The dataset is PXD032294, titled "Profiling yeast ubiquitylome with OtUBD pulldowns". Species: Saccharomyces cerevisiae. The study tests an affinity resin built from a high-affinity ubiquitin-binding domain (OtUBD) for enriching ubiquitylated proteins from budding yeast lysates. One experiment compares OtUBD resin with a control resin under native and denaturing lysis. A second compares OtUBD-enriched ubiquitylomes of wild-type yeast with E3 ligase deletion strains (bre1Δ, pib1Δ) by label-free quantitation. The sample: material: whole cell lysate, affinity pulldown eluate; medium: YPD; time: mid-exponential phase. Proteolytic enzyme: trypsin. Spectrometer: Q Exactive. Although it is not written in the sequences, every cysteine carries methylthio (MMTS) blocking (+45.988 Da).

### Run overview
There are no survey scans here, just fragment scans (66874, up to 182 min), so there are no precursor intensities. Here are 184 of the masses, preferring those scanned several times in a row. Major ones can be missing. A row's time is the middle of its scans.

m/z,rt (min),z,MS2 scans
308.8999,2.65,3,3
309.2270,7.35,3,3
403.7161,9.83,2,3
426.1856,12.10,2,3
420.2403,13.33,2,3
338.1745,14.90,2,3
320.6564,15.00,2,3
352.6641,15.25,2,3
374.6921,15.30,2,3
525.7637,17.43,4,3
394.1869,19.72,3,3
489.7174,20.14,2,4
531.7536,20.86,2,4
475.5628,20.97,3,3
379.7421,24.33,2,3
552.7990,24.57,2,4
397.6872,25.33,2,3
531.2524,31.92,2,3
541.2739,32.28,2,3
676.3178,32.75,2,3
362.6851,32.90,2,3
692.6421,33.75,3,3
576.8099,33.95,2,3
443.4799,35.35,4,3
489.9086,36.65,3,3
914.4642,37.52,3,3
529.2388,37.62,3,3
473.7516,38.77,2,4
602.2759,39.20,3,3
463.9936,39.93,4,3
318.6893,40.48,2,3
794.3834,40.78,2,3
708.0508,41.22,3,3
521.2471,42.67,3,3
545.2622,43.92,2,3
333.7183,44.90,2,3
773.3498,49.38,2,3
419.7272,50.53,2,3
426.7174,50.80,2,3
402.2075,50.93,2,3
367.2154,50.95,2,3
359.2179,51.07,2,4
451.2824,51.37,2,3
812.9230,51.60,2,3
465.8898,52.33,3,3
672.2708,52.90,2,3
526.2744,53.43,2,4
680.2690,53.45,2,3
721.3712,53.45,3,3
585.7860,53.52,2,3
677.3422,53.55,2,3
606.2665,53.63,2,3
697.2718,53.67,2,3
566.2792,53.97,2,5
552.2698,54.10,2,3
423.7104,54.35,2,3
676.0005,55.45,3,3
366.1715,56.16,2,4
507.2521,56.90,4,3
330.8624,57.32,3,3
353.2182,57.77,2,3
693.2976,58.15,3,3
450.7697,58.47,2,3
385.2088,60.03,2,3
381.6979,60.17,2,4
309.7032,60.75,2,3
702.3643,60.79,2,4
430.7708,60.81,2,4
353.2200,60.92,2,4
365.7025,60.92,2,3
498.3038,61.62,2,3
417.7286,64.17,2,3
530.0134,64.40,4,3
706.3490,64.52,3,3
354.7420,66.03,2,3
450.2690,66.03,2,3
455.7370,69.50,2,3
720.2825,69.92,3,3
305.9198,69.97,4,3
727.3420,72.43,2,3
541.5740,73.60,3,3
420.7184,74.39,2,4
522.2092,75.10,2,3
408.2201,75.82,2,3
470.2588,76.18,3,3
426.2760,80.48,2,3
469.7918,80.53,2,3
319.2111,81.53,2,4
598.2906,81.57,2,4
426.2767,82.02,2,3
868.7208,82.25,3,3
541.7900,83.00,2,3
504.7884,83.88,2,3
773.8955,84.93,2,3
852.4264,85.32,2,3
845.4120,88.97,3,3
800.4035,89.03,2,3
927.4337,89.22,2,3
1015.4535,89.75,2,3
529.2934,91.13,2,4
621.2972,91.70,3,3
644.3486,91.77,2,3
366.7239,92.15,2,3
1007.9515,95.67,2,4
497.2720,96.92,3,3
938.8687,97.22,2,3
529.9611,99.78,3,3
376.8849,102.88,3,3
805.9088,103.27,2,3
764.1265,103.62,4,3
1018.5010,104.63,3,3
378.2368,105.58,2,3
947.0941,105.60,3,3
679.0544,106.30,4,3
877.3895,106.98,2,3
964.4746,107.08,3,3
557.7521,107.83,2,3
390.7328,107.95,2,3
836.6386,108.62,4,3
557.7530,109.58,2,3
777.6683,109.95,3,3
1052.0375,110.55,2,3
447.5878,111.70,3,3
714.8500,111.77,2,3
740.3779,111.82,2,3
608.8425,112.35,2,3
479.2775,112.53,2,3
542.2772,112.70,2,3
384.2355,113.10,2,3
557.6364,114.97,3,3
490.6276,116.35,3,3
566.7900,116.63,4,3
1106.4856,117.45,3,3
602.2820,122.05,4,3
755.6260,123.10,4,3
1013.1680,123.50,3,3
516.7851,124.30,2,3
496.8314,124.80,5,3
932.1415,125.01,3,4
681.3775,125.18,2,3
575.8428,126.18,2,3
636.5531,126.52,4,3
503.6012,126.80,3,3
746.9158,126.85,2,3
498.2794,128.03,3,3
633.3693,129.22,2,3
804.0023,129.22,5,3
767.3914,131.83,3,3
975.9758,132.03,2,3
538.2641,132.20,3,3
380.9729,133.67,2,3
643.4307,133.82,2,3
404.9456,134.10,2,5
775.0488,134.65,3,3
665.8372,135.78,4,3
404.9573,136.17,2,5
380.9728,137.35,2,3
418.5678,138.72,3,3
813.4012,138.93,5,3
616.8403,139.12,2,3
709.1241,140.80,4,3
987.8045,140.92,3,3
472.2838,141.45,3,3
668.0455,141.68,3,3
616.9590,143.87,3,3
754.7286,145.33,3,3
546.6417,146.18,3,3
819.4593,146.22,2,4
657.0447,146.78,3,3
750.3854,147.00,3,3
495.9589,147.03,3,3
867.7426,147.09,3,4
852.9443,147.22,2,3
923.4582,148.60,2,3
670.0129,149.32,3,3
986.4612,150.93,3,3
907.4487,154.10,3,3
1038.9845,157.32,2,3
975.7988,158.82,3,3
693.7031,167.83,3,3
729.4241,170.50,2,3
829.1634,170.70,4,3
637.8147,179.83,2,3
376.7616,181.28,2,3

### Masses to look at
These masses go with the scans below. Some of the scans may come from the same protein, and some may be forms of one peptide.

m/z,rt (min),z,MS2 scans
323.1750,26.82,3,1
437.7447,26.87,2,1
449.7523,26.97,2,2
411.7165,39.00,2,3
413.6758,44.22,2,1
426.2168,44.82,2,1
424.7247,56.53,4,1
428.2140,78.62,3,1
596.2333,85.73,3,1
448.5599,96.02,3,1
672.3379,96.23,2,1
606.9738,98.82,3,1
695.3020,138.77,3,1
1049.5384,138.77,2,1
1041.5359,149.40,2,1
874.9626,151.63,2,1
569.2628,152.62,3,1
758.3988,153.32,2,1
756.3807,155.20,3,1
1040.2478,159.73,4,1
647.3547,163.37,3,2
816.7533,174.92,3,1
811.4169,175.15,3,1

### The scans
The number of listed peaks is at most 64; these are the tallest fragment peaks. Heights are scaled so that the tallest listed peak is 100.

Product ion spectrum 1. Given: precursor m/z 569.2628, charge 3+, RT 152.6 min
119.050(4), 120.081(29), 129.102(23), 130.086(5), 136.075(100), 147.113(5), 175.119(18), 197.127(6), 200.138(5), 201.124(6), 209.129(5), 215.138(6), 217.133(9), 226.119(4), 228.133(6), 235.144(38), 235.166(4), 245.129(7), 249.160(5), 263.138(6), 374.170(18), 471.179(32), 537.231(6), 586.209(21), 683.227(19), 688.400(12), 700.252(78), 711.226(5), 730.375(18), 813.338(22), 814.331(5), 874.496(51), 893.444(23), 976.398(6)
Peak assignments: 120.081 [Imm-F], 136.075 [Imm-Y], 175.119 [y1], 200.138 [internal-LN-CO], 201.124 [a2], 217.133 [internal-PF-CO], 228.133 [internal-LN], 245.129 [internal-PF], 374.170 [internal-PFE], 471.179 [y3], 537.231 [internal-PFEY], 586.209 [y4], 683.227 [y5-NH3], 700.252 [y5], 730.375 [b6], 813.338 [y6], 893.444 [b7], 976.398 [y7]
First choice: LDKPFEYLNDCFR
Assignment confidence: 0.99

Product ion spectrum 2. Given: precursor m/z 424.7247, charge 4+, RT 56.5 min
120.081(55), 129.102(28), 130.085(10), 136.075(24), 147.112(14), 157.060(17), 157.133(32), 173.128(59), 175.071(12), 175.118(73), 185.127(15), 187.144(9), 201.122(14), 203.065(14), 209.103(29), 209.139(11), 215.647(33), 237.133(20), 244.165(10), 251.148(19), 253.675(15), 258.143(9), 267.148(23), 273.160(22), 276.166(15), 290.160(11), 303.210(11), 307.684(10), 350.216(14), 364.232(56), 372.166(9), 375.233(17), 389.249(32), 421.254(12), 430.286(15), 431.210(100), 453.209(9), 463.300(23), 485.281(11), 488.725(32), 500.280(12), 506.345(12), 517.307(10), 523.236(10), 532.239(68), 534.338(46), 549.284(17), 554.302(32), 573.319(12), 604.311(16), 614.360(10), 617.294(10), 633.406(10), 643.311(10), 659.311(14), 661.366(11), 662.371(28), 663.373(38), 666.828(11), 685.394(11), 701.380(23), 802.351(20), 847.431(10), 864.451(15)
Peak assignments: 175.118 [y1], 215.647 [y3++], 258.143 [internal-AVS], 273.160 [y4++], 350.216 [internal-LHV], 364.232 [b3], 421.254 [internal-LHVA], 430.286 [y3], 431.210 [y7++], 463.300 [b4], 488.725 [y8++], 506.345 [a5], 523.236 [y9-H2O++], 532.239 [y9++], 534.338 [b5], 617.294 [y11++], 633.406 [b6], 643.311 [y5-NH3], 666.828 [y12++]
First choice: LLHVAVSDSNDDVRR
Assignment confidence: 0.99

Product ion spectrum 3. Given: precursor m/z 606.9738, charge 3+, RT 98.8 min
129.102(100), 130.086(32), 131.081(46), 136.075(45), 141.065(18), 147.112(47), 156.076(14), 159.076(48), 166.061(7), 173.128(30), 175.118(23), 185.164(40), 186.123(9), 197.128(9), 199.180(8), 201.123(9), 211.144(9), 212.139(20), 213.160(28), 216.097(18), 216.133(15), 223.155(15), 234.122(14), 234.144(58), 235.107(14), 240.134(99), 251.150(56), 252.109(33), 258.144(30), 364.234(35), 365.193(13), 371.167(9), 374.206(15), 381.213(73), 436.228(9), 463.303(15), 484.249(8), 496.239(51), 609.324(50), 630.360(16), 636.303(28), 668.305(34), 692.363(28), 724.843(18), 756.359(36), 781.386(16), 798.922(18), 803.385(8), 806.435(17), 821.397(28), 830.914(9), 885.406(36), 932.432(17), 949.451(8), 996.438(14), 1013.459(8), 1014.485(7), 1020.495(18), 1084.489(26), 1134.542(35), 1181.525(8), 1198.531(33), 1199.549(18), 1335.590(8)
Peak assignments: 129.102 [y1-H2O], 130.086 [y1-NH3], 131.081 [a2], 141.065 [b2-H2O], 147.112 [y1], 159.076 [b2], 173.128 [internal-TV-CO], 185.164 [internal-VL-CO], 201.123 [internal-TV], 213.160 [internal-VL], 216.133 [y2-H2O], 223.155 [internal-LH-CO], 234.144 [y2], 235.107 [internal-FS], 240.134 [b3-H2O], 251.150 [internal-LH], 252.109 [internal-HN], 258.144 [b3], 364.234 [internal-LLH], 365.193 [internal-LHN], 381.213 [y3], 436.228 [internal-LHNA], 463.303 [internal-VLLH], 496.239 [y4], 609.324 [y5], 636.303 [y11-CH4SO++], 668.305 [y11++], 692.363 [y6-CH4SO], 724.843 [y12++], 756.359 [y6], 781.386 [y13++], 798.922 [y14-CH4SO++], 821.397 [y7-CH4SO], 830.914 [y14++], 885.406 [y7], 996.438 [y8-NH3], 1013.459 [y8], 1020.495 [y9-CH4SO], 1084.489 [y9], 1134.542 [y10-CH4SO], 1198.531 [y10], 1335.590 [y11]
First choice: GTVLLHNAQEM[Oxidation]LDFSK
Assignment confidence: 0.99

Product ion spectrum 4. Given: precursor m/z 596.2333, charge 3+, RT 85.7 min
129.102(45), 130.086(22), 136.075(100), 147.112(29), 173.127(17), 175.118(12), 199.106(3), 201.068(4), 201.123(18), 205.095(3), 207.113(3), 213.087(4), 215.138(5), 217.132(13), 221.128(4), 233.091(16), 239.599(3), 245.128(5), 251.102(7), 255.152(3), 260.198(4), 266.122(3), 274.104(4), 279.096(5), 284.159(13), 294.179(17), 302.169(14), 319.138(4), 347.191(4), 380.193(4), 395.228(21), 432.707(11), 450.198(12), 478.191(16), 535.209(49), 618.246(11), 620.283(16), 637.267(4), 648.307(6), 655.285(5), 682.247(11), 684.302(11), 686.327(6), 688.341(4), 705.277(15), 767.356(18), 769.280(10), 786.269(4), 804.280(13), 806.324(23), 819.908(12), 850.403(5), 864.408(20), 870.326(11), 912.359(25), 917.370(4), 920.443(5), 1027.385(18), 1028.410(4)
Peak assignments: 175.118 [y1], 215.138 [a2], 239.599 [y4++], 284.159 [internal-LTS-H2O], 302.169 [internal-LTS], 319.138 [b5-H2O++], 380.193 [b3], 478.191 [y4], 535.209 [y5], 618.246 [y6-CH4SO], 637.267 [b5-H2O], 655.285 [b5], 682.247 [y6], 705.277 [y7-CH4SO], 769.280 [y7], 786.269 [b6-H2O], 804.280 [b6], 806.324 [y8-CH4SO], 870.326 [y8], 917.370 [b7]
First choice: ELHQM[Oxidation]CLTSM[Oxidation]GPCGR
Assignment confidence: 0.99

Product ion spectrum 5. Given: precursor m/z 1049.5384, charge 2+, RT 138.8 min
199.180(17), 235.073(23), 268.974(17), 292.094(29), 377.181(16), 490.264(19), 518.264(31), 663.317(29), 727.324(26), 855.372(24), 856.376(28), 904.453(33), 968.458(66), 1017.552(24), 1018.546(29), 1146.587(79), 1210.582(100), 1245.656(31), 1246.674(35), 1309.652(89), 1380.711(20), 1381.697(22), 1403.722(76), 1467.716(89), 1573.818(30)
Peak assignments: 199.180 [a2], 235.073 [internal-SM[Oxidation]], 292.094 [internal-SM[Oxidation]G], 490.264 [a5], 518.264 [b5], 663.317 [y6-CH4SO], 727.324 [y6], 855.372 [y7], 968.458 [y8], 1146.587 [y10-CH4SO], 1210.582 [y10], 1245.656 [y11-CH4SO], 1309.652 [y11], 1380.711 [y12], 1403.722 [y13-CH4SO], 1467.716 [y13], 1573.818 [b15-H2O]
First choice: LISM[Oxidation]GLSAVEIIQGYNM[Oxidation]AR
Assignment confidence: 0.90

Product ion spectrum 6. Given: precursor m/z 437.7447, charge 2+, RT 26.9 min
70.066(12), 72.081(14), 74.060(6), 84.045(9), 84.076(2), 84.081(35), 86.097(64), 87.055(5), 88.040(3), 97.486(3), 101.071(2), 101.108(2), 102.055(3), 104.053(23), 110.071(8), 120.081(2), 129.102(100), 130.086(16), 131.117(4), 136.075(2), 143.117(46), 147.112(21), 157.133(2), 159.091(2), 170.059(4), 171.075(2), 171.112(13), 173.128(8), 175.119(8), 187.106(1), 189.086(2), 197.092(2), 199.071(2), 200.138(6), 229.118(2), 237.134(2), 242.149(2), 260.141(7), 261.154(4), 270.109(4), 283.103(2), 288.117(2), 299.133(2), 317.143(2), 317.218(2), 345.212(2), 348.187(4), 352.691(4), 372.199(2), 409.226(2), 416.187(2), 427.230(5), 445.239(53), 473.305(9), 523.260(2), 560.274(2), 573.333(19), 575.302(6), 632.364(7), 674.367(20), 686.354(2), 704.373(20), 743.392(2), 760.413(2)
Peak assignments: 70.066 [Imm-P], 84.081 [Imm-K-NH3], 86.097 [Imm-L/I], 101.108 [Imm-K], 104.053 [Imm-M], 129.102 [y1-H2O], 130.086 [y1-NH3], 143.117 [a2], 147.112 [y1], 171.112 [b2], 187.106 [y2-NH3], 260.141 [internal-MK], 261.154 [y3], 299.133 [internal-PSGG], 348.187 [y4], 352.691 [y7++], 427.230 [y5-H2O], 445.239 [y5], 573.333 [y6], 704.373 [y7]
First choice: GLMKPSGGK
Assignment confidence: 0.99

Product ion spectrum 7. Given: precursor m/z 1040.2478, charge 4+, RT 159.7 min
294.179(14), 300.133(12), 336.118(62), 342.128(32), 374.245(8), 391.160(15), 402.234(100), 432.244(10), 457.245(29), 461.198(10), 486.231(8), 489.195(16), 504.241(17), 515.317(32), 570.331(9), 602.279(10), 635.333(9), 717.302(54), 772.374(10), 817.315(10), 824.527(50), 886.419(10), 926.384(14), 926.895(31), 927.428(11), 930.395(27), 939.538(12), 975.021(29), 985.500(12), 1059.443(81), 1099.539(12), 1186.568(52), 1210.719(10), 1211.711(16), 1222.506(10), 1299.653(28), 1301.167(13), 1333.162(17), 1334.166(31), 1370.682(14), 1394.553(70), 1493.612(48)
Peak assignments: 336.118 [internal-YGD], 342.128 [internal-PDE], 391.160 [internal-M[Oxidation]KD], 402.234 [y4], 489.195 [internal-PDEF], 515.317 [y5], 602.279 [internal-PDEFL], 717.302 [internal-PDEFLD], 817.315 [b7], 824.527 [y8], 930.395 [b8], 939.538 [y9], 975.021 [y17++], 1059.443 [b9], 1222.506 [b10], 1301.167 [y23-CH4SO++], 1333.162 [y23++], 1394.553 [b12], 1493.612 [b13]
First choice: KADEEEDLEYGDVPDEFLDPLM[Oxidation]YTIM[Oxidation]KDPVILPASK
Assignment confidence: 0.90

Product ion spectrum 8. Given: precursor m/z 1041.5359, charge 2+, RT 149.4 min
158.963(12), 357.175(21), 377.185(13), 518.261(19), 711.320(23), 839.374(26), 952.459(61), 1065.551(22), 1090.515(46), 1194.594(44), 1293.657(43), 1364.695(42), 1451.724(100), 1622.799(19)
Against scan 5, this peptide measures about 16.00 Da lighter. The peaks in common include that scan's b5. Moved by the same mass: that scan's y6 to 711.320, y7 to 839.374, y8 to 952.459, y10 to 1194.594, y11 to 1293.657.
Peak assignments: 518.261 [b5], 711.320 [y6], 839.374 [y7], 952.459 [y8], 1065.551 [y9], 1194.594 [y10], 1293.657 [y11], 1364.695 [y12], 1451.724 [y13]
First choice: LISM[Oxidation]GLSAVEIIQGYNMAR
Assignment confidence: 0.99

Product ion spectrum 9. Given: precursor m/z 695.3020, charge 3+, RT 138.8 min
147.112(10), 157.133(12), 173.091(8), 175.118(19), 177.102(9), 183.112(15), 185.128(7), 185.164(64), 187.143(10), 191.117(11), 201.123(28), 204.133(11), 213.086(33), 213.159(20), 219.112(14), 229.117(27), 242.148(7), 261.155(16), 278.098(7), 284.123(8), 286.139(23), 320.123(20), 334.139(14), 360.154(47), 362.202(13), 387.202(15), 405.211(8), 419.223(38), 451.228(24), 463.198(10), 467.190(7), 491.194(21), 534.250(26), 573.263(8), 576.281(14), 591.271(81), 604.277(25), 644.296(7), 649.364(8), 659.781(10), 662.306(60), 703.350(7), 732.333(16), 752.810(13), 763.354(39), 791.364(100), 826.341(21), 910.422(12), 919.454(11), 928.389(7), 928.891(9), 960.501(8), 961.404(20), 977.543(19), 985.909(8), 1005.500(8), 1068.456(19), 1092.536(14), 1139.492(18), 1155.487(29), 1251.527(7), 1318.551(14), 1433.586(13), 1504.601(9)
Peak assignments: 175.118 [y1], 201.123 [a2], 229.117 [b2], 286.139 [b3], 320.123 [internal-DGF], 334.139 [internal-FAD], 451.228 [y3], 467.190 [internal-DGFF], 659.781 [y10++], 752.810 [y12++], 791.364 [y6], 826.341 [y13++], 919.454 [y7], 928.389 [y15++], 928.891 [y15++ M+1], 985.909 [y16++], 1068.456 [y8], 1155.487 [y9], 1318.551 [y10], 1433.586 [y11], 1504.601 [y12]
First choice: IDGFFADYSCKPQDFER
Assignment confidence: 0.99

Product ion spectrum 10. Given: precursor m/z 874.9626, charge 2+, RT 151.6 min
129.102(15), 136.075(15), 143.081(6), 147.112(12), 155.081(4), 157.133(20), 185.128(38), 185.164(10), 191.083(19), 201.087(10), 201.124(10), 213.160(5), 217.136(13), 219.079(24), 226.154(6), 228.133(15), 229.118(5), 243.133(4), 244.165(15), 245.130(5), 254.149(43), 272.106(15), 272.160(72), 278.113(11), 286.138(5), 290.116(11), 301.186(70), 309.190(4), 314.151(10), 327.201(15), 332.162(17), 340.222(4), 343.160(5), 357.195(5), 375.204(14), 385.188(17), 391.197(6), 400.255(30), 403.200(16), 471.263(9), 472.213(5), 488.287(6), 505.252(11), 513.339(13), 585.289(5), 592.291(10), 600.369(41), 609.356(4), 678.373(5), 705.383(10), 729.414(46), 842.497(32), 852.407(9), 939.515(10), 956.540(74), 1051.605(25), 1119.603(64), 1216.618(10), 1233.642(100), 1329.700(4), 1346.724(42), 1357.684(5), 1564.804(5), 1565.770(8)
Peak assignments: 129.102 [y1-H2O], 136.075 [Imm-Y], 147.112 [y1], 155.081 [internal-GP], 157.133 [a2], 185.128 [b2], 185.164 [internal-LV-CO], 191.083 [internal-SM-CO], 201.124 [internal-SL], 213.160 [internal-LV], 217.136 [internal-ML-CO], 219.079 [internal-SM], 226.154 [y2-H2O], 228.133 [internal-LN], 243.133 [internal-LE], 244.165 [y2], 245.130 [internal-ML], 254.149 [b3-H2O], 272.106 [internal-ASM-H2O], 272.160 [b3], 278.113 [internal-NY], 290.116 [internal-ASM], 301.186 [y3], 314.151 [internal-SML-H2O], 332.162 [internal-SML], 375.204 [a4], 385.188 [b4-H2O], 391.197 [internal-LNY], 400.255 [y4], 403.200 [b4], 513.339 [y5], 600.369 [y6], 729.414 [y7], 842.497 [y8], 939.515 [y9-NH3], 956.540 [y9], 1119.603 [y10], 1216.618 [y11-NH3], 1233.642 [y11], 1329.700 [y12-NH3], 1346.724 [y12], 1564.804 [y14]
First choice: LASMLNYNLESLVGPK
Assignment confidence: 0.99

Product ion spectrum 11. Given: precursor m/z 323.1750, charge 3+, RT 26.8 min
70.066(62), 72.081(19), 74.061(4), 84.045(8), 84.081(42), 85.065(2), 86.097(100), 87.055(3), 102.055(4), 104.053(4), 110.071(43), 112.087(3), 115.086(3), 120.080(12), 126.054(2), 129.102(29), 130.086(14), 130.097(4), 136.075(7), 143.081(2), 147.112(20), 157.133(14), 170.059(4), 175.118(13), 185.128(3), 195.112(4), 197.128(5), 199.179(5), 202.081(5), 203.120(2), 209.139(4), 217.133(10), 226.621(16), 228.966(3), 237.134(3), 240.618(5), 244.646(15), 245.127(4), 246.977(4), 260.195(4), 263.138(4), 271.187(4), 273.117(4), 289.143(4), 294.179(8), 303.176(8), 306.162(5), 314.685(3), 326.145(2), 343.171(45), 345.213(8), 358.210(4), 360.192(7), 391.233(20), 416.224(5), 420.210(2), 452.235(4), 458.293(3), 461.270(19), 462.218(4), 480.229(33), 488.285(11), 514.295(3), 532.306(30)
Peak assignments: 70.066 [Imm-P], 74.061 [y1++], 84.081 [Imm-K-NH3], 110.071 [Imm-H], 112.087 [Imm-R-NH3], 120.080 [Imm-F], 129.102 [y1-H2O], 130.086 [y1-NH3], 147.112 [y1], 195.112 [internal-PP], 217.133 [internal-PF-CO], 240.618 [b4++], 244.646 [y4++], 245.127 [internal-PF], 289.143 [b5++], 294.179 [y2], 326.145 [b3-NH3], 343.171 [b3], 391.233 [y3], 452.235 [a4], 462.218 [b4-H2O], 480.229 [b4], 488.285 [y4]
First choice: RADHPPFK
Assignment confidence: 0.99

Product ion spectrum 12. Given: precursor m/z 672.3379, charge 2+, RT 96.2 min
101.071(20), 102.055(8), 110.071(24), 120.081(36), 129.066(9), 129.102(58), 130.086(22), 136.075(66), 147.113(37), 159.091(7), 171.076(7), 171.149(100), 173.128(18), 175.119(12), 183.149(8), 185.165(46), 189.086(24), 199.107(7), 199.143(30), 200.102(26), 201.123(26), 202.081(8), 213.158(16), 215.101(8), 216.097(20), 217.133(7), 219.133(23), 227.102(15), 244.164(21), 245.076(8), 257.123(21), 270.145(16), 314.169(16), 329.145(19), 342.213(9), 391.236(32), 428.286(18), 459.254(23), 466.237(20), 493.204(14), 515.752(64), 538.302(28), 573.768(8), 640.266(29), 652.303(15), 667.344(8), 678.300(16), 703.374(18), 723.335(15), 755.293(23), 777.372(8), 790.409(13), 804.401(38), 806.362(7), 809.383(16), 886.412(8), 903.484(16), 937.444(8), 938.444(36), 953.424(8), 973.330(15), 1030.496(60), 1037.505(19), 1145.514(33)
Peak assignments: 102.055 [Imm-E], 110.071 [Imm-H], 120.081 [Imm-F], 129.102 [y1-H2O], 130.086 [y1-NH3], 147.113 [y1], 171.149 [a2], 199.143 [b2], 314.169 [b3], 391.236 [y3], 493.204 [internal-PEHE], 515.752 [y8++], 538.302 [y4], 640.266 [internal-PEHEF], 667.344 [y5], 804.401 [y6], 806.362 [b7], 953.424 [b8], 1030.496 [y8], 1145.514 [y9]
First choice: VVDPEHEFPFK
Assignment confidence: 0.99

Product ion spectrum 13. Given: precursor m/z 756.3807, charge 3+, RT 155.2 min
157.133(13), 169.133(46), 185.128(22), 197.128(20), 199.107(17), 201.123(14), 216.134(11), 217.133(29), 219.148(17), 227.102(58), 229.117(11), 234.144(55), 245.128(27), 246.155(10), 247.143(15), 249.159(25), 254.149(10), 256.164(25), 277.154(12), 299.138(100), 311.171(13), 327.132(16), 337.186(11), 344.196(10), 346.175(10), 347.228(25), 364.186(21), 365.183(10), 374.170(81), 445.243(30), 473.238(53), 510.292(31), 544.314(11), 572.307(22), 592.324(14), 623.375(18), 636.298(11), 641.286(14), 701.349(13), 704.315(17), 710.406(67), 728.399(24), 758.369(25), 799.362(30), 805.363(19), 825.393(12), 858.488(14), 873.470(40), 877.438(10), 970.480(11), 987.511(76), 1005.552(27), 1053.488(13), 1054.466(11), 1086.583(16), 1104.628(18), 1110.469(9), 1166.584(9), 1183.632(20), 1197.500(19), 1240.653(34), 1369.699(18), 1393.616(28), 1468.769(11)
Peak assignments: 216.134 [y2-H2O], 234.144 [y2], 254.149 [internal-GPV], 299.138 [a2], 311.171 [internal-PVN], 327.132 [b2], 346.175 [internal-YSL-H2O], 347.228 [y3], 364.186 [internal-YSL], 374.170 [internal-PEF], 473.238 [internal-PEFV], 510.292 [y4], 572.307 [internal-PEFVV], 592.324 [y10++], 623.375 [y5], 701.349 [internal-PEFVVE], 710.406 [y6], 799.362 [b6], 873.470 [y7], 970.480 [y8-NH3], 987.511 [y8], 1086.583 [y9], 1183.632 [y10], 1240.653 [y11], 1369.699 [y12], 1468.769 [y13]
First choice: YYPEFVVEGPVNYSLYISK
Assignment confidence: 0.99

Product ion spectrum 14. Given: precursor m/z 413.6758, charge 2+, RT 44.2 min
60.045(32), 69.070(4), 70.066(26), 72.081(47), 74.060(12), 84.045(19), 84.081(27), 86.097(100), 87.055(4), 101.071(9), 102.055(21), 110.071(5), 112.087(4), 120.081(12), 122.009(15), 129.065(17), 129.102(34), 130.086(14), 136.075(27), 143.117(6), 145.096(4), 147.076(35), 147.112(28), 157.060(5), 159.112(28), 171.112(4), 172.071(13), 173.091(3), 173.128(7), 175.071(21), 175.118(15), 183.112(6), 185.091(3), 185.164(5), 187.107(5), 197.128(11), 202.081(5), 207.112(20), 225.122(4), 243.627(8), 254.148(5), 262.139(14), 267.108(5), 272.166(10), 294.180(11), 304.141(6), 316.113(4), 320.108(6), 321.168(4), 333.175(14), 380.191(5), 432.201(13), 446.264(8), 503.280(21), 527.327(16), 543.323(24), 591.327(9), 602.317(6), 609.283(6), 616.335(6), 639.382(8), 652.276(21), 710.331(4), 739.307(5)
Peak assignments: 60.045 [a1], 84.081 [Imm-K-NH3], 86.097 [Imm-L/I], 129.102 [y1-H2O], 130.086 [y1-NH3], 147.076 [a2], 147.112 [y1], 157.060 [b2-H2O], 175.071 [b2], 262.139 [y2], 320.108 [internal-CGL], 333.175 [y3], 446.264 [y4], 503.280 [y5], 652.276 [y6], 739.307 [y7]
First choice: SSCGLADK
Assignment confidence: 0.99

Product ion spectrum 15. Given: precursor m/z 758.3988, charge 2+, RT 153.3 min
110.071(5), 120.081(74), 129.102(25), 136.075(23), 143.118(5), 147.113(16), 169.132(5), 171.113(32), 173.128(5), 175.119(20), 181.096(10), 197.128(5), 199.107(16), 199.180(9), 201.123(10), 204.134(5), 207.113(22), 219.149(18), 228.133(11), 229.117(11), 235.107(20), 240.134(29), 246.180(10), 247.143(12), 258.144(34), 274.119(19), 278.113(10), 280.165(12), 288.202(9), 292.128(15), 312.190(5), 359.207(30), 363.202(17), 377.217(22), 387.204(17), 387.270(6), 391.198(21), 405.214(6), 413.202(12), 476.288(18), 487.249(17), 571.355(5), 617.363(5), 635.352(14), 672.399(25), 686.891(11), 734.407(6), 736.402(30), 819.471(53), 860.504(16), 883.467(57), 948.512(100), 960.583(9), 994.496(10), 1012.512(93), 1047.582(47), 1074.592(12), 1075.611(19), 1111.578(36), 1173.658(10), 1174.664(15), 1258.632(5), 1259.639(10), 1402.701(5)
Peak assignments: 120.081 [Imm-F], 143.118 [a2], 171.113 [b2], 175.119 [y1], 240.134 [b3-H2O], 258.144 [b3], 274.119 [internal-GSF-H2O], 288.202 [y2], 292.128 [internal-GSF], 377.217 [a4], 387.204 [b4-H2O], 387.270 [y3], 391.198 [internal-GSFV], 405.214 [b4], 571.355 [y5-CH4SO], 635.352 [y5], 672.399 [y6-CH4SO], 736.402 [y6], 819.471 [y7-CH4SO], 883.467 [y7], 948.512 [y8-CH4SO], 994.496 [y8-H2O], 1012.512 [y8], 1047.582 [y9-CH4SO], 1111.578 [y9], 1402.701 [y12]
First choice: LGSFVEFTTM[Oxidation]VLR
Assignment confidence: 0.99

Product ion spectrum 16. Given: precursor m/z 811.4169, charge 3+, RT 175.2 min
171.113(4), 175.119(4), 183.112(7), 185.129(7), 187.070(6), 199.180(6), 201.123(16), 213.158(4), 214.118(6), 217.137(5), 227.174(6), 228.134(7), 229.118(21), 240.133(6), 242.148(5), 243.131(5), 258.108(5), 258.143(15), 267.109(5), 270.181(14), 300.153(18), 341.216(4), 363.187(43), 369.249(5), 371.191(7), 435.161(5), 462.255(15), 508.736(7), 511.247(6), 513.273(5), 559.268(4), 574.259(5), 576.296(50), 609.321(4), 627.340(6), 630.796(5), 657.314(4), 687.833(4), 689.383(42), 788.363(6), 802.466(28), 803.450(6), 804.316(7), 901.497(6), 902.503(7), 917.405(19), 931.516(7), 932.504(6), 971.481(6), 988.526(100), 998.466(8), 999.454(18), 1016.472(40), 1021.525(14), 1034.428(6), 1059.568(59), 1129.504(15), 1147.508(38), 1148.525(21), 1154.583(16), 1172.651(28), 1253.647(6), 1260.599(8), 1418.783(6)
Peak assignments: 185.129 [internal-LA], 187.070 [internal-GE], 199.180 [internal-IL-CO], 201.123 [a2], 213.158 [internal-LV], 214.118 [internal-NV], 227.174 [internal-IL], 228.134 [internal-NL], 229.118 [b2], 242.148 [internal-LAG], 258.108 [internal-AGE], 258.143 [y2-H2O], 300.153 [internal-GEL], 341.216 [internal-LLN], 363.187 [y3], 371.191 [internal-LAGE], 462.255 [y4], 559.268 [y5-NH3], 576.296 [y5], 689.383 [y6], 802.466 [y7], 804.316 [b8], 917.405 [b9], 931.516 [y8], 988.526 [y9], 998.466 [b10-H2O], 1016.472 [b10], 1059.568 [y10], 1129.504 [b11-H2O], 1147.508 [b11], 1172.651 [y11], 1260.599 [b12]
First choice: IDMGDGTNLVMILAGELLNVSEK
Assignment confidence: 0.99

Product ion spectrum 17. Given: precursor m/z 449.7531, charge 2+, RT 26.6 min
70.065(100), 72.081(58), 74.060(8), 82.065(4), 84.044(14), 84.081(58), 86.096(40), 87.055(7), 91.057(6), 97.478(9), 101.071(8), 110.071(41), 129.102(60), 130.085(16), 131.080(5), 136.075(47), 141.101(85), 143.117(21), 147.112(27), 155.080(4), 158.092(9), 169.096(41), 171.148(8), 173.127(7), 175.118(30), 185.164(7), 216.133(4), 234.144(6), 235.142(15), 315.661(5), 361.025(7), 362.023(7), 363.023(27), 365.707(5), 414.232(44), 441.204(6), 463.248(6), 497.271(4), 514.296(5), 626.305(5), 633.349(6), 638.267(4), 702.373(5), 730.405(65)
Peak assignments: 70.065 [Imm-P], 72.081 [Imm-V], 74.060 [Imm-T], 84.044 [Imm-Q-NH3], 84.081 [Imm-K-NH3], 101.071 [Imm-Q], 129.102 [y1-H2O], 130.085 [y1-NH3], 141.101 [a2], 147.112 [y1], 169.096 [b2], 216.133 [y2-H2O], 234.144 [y2], 365.707 [y7++], 414.232 [y8++], 463.248 [y4], 497.271 [internal-PAVQT], 633.349 [y6], 730.405 [y7]
First choice: APPAVQTSK
Assignment confidence: 0.99

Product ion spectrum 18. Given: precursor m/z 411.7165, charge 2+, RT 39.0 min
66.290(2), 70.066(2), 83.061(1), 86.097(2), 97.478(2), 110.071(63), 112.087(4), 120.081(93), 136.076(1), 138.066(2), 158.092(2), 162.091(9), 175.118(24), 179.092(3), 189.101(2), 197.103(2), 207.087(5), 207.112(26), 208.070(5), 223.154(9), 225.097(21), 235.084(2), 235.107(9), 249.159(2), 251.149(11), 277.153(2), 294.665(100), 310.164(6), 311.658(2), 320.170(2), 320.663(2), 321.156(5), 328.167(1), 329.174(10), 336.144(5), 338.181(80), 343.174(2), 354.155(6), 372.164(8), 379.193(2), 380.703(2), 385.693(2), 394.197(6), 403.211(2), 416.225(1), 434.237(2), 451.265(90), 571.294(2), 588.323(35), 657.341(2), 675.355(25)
Peak assignments: no ion series assigned
First choice: unassigned

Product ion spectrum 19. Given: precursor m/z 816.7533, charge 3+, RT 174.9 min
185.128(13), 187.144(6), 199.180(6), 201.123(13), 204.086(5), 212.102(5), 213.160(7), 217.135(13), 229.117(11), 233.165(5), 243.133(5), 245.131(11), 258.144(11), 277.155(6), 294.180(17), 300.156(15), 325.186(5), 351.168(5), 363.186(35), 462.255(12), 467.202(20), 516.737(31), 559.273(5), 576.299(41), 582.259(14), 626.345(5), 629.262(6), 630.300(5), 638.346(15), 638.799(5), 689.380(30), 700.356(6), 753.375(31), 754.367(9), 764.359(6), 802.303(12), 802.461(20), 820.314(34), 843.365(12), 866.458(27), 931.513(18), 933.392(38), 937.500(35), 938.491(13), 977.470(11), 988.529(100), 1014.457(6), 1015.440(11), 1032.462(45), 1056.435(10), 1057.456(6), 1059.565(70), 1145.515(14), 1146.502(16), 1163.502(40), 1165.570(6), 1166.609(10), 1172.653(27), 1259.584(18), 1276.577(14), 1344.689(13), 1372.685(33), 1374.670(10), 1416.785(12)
Relative to scan 16, the neutral mass is about 16.01 Da heavier. Shared peaks include that scan's y4, y5, y6, y7, y8, y9, y10 and y11. Shifted by that mass: scan 16's b8 to 820.314, b10 to 1032.462, b11 to 1163.502.
Peak assignments: 185.128 [internal-LA], 201.123 [a2], 213.160 [internal-LV], 217.135 [internal-MI-CO], 229.117 [b2], 243.133 [internal-EL], 245.131 [internal-MI], 258.144 [y2-H2O], 300.156 [internal-GEL], 363.186 [y3], 462.255 [y4], 559.273 [y5-NH3], 576.299 [y5], 689.380 [y6], 802.303 [b8-H2O], 802.461 [y7], 820.314 [b8], 931.513 [y8], 933.392 [b9], 988.529 [y9], 1014.457 [b10-H2O], 1015.440 [b10-NH3], 1032.462 [b10], 1059.565 [y10], 1163.502 [b11], 1172.653 [y11], 1276.577 [b12], 1416.785 [y13]
First choice: IDM[Oxidation]GDGTNLVMILAGELLNVSEK
Assignment confidence: 0.99

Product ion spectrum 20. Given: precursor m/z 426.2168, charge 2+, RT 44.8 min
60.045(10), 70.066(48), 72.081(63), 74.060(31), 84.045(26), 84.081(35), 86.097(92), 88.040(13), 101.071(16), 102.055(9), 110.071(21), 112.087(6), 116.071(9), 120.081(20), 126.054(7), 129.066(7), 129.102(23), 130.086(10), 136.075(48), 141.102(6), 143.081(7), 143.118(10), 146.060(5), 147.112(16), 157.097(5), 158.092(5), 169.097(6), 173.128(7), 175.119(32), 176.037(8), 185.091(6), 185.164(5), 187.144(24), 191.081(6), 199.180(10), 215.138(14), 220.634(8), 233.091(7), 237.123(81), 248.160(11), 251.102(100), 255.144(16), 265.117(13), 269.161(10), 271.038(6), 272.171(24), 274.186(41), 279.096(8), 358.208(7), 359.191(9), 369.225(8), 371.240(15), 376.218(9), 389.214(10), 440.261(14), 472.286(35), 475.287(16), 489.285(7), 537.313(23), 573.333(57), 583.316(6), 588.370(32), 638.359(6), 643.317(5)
Peak assignments: 70.066 [Imm-P], 72.081 [Imm-V], 74.060 [Imm-T], 88.040 [a1], 112.087 [Imm-R-NH3], 136.075 [Imm-Y], 158.092 [y1-NH3], 175.119 [y1], 251.102 [a2], 255.144 [y2-NH3], 272.171 [y2], 279.096 [b2], 371.240 [y3], 472.286 [y4], 573.333 [y5]
First choice: DYTTVPR
Assignment confidence: 0.99

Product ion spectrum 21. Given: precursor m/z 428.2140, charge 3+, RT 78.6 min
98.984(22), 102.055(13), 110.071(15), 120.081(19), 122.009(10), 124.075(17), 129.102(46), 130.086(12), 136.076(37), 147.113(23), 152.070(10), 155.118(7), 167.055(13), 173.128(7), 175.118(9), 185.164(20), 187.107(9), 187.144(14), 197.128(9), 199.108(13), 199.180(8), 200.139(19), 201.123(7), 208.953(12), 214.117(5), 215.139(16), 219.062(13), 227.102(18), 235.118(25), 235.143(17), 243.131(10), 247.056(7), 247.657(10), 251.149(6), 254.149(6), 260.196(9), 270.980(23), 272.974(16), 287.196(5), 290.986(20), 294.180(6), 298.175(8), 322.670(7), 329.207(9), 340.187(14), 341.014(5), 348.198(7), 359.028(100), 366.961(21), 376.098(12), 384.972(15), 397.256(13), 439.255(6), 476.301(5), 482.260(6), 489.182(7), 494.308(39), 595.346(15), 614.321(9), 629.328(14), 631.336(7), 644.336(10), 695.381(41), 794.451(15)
Peak assignments: 102.055 [Imm-E], 110.071 [Imm-H], 122.009 [a1], 129.102 [y1-H2O], 130.086 [y1-NH3], 147.113 [y1], 219.062 [a2], 247.056 [b2], 247.657 [y4++], 260.196 [y2], 340.187 [internal-PEL], 348.198 [y6++], 376.098 [b3], 397.256 [y3], 439.255 [internal-PELV], 489.182 [b4], 494.308 [y4], 695.381 [y6], 794.451 [y7]
First choice: CPELVSNPHLK
Assignment confidence: 0.99

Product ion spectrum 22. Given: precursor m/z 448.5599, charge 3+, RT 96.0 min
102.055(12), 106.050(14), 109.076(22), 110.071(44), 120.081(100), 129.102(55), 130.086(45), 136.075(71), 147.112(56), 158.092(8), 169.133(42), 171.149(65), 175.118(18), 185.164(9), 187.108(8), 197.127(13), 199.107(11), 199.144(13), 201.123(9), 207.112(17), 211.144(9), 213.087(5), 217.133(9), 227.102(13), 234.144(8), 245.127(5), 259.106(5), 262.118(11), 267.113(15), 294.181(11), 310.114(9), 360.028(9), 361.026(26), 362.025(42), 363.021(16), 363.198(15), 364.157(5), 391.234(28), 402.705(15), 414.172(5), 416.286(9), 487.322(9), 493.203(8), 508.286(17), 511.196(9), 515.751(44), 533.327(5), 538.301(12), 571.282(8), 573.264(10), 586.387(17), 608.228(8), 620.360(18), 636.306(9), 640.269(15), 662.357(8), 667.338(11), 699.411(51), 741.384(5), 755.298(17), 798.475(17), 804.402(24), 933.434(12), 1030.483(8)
The same neutral mass as scan 12, in a different charge state and at about the same time. The peaks in common include scan 12's b2, y1, y3, y4, y5, y6, y8 and y8++.
Peak assignments: 102.055 [Imm-E], 110.071 [Imm-H], 120.081 [Imm-F], 129.102 [y1-H2O], 130.086 [y1-NH3], 147.112 [y1], 171.149 [a2], 199.144 [b2], 294.181 [y2], 364.157 [internal-PEH], 391.234 [y3], 402.705 [y6++], 493.203 [internal-PEHE], 515.751 [y8++], 538.301 [y4], 573.264 [y9++], 640.269 [internal-PEHEF], 667.338 [y5], 804.402 [y6], 933.434 [y7], 1030.483 [y8]
First choice: VVDPEHEFPFK
Assignment confidence: 0.99

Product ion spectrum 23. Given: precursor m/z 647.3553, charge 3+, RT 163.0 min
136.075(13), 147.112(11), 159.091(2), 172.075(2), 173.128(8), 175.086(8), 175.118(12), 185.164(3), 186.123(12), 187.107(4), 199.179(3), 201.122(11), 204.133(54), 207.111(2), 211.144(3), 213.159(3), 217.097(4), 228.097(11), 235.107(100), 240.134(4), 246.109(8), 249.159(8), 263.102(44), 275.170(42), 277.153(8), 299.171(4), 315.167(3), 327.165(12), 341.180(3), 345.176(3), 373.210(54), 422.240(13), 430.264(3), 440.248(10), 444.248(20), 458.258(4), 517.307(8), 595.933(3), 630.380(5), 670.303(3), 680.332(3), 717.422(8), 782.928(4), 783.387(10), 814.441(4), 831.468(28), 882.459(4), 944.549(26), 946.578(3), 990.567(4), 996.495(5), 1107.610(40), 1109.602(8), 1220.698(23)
Peak assignments: no ion series assigned
First choice: no confident match

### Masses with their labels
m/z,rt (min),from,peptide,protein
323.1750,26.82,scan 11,RADHPPFK,UFD2
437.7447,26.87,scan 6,GLMKPSGGK,CCT8
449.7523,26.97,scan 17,APPAVQTSK,ARP8
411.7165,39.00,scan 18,not assigned,-
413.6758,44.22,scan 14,SSCGLADK,UFD2
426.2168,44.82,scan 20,DYTTVPR,RPN2
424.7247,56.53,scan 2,LLHVAVSDSNDDVRR,RPN2
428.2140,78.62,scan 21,CPELVSNPHLK,UFD2
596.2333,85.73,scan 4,ELHQM[Oxidation]CLTSM[Oxidation]GPCGR,CCT8
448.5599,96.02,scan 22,VVDPEHEFPFK,UFD2
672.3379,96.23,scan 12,VVDPEHEFPFK,UFD2
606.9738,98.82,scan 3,GTVLLHNAQEM[Oxidation]LDFSK,CCT8
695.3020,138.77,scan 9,IDGFFADYSCKPQDFER,UFD2
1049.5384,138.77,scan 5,LISM[Oxidation]GLSAVEIIQGYNM[Oxidation]AR,CCT8
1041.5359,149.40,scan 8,LISM[Oxidation]GLSAVEIIQGYNMAR,CCT8
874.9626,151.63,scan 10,LASMLNYNLESLVGPK,UFD2
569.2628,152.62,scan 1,LDKPFEYLNDCFR,UFD2
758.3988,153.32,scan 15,LGSFVEFTTM[Oxidation]VLR,UFD2
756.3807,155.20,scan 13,YYPEFVVEGPVNYSLYISK,UFD2
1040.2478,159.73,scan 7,KADEEEDLEYGDVPDEFLDPLM[Oxidation]YTIM[Oxidation]KDPVILPASK,UFD2
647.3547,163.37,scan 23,not assigned,-
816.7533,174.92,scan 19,IDM[Oxidation]GDGTNLVMILAGELLNVSEK,CCT8
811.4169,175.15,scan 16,IDMGDGTNLVMILAGELLNVSEK,CCT8

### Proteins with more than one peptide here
- Scans 1, 7, 9, 10, 11, 12, 13, 14, 15, 21 and 22: 10 peptides of E4 ubiquitin-protein ligase UFD2 (UFD2, P54860). These scans cover residues 53-65, 197-213, 297-304, 483-493, 525-543, 555-578, 736-743, 768-783 and 869-904 of its 961 residues.
- Scans 2 and 20: 2 peptides of 26S proteasome regulatory subunit RPN2 (RPN2, P32565). These scans cover residues 571-585 and 598-604 of its 945 residues.
- Scans 3, 4, 5, 6, 8, 16 and 19: 5 peptides of T-complex protein 1 subunit theta (CCT8, P47079). These scans cover residues 37-51, 94-135, 263-278 and 410-418 of its 568 residues.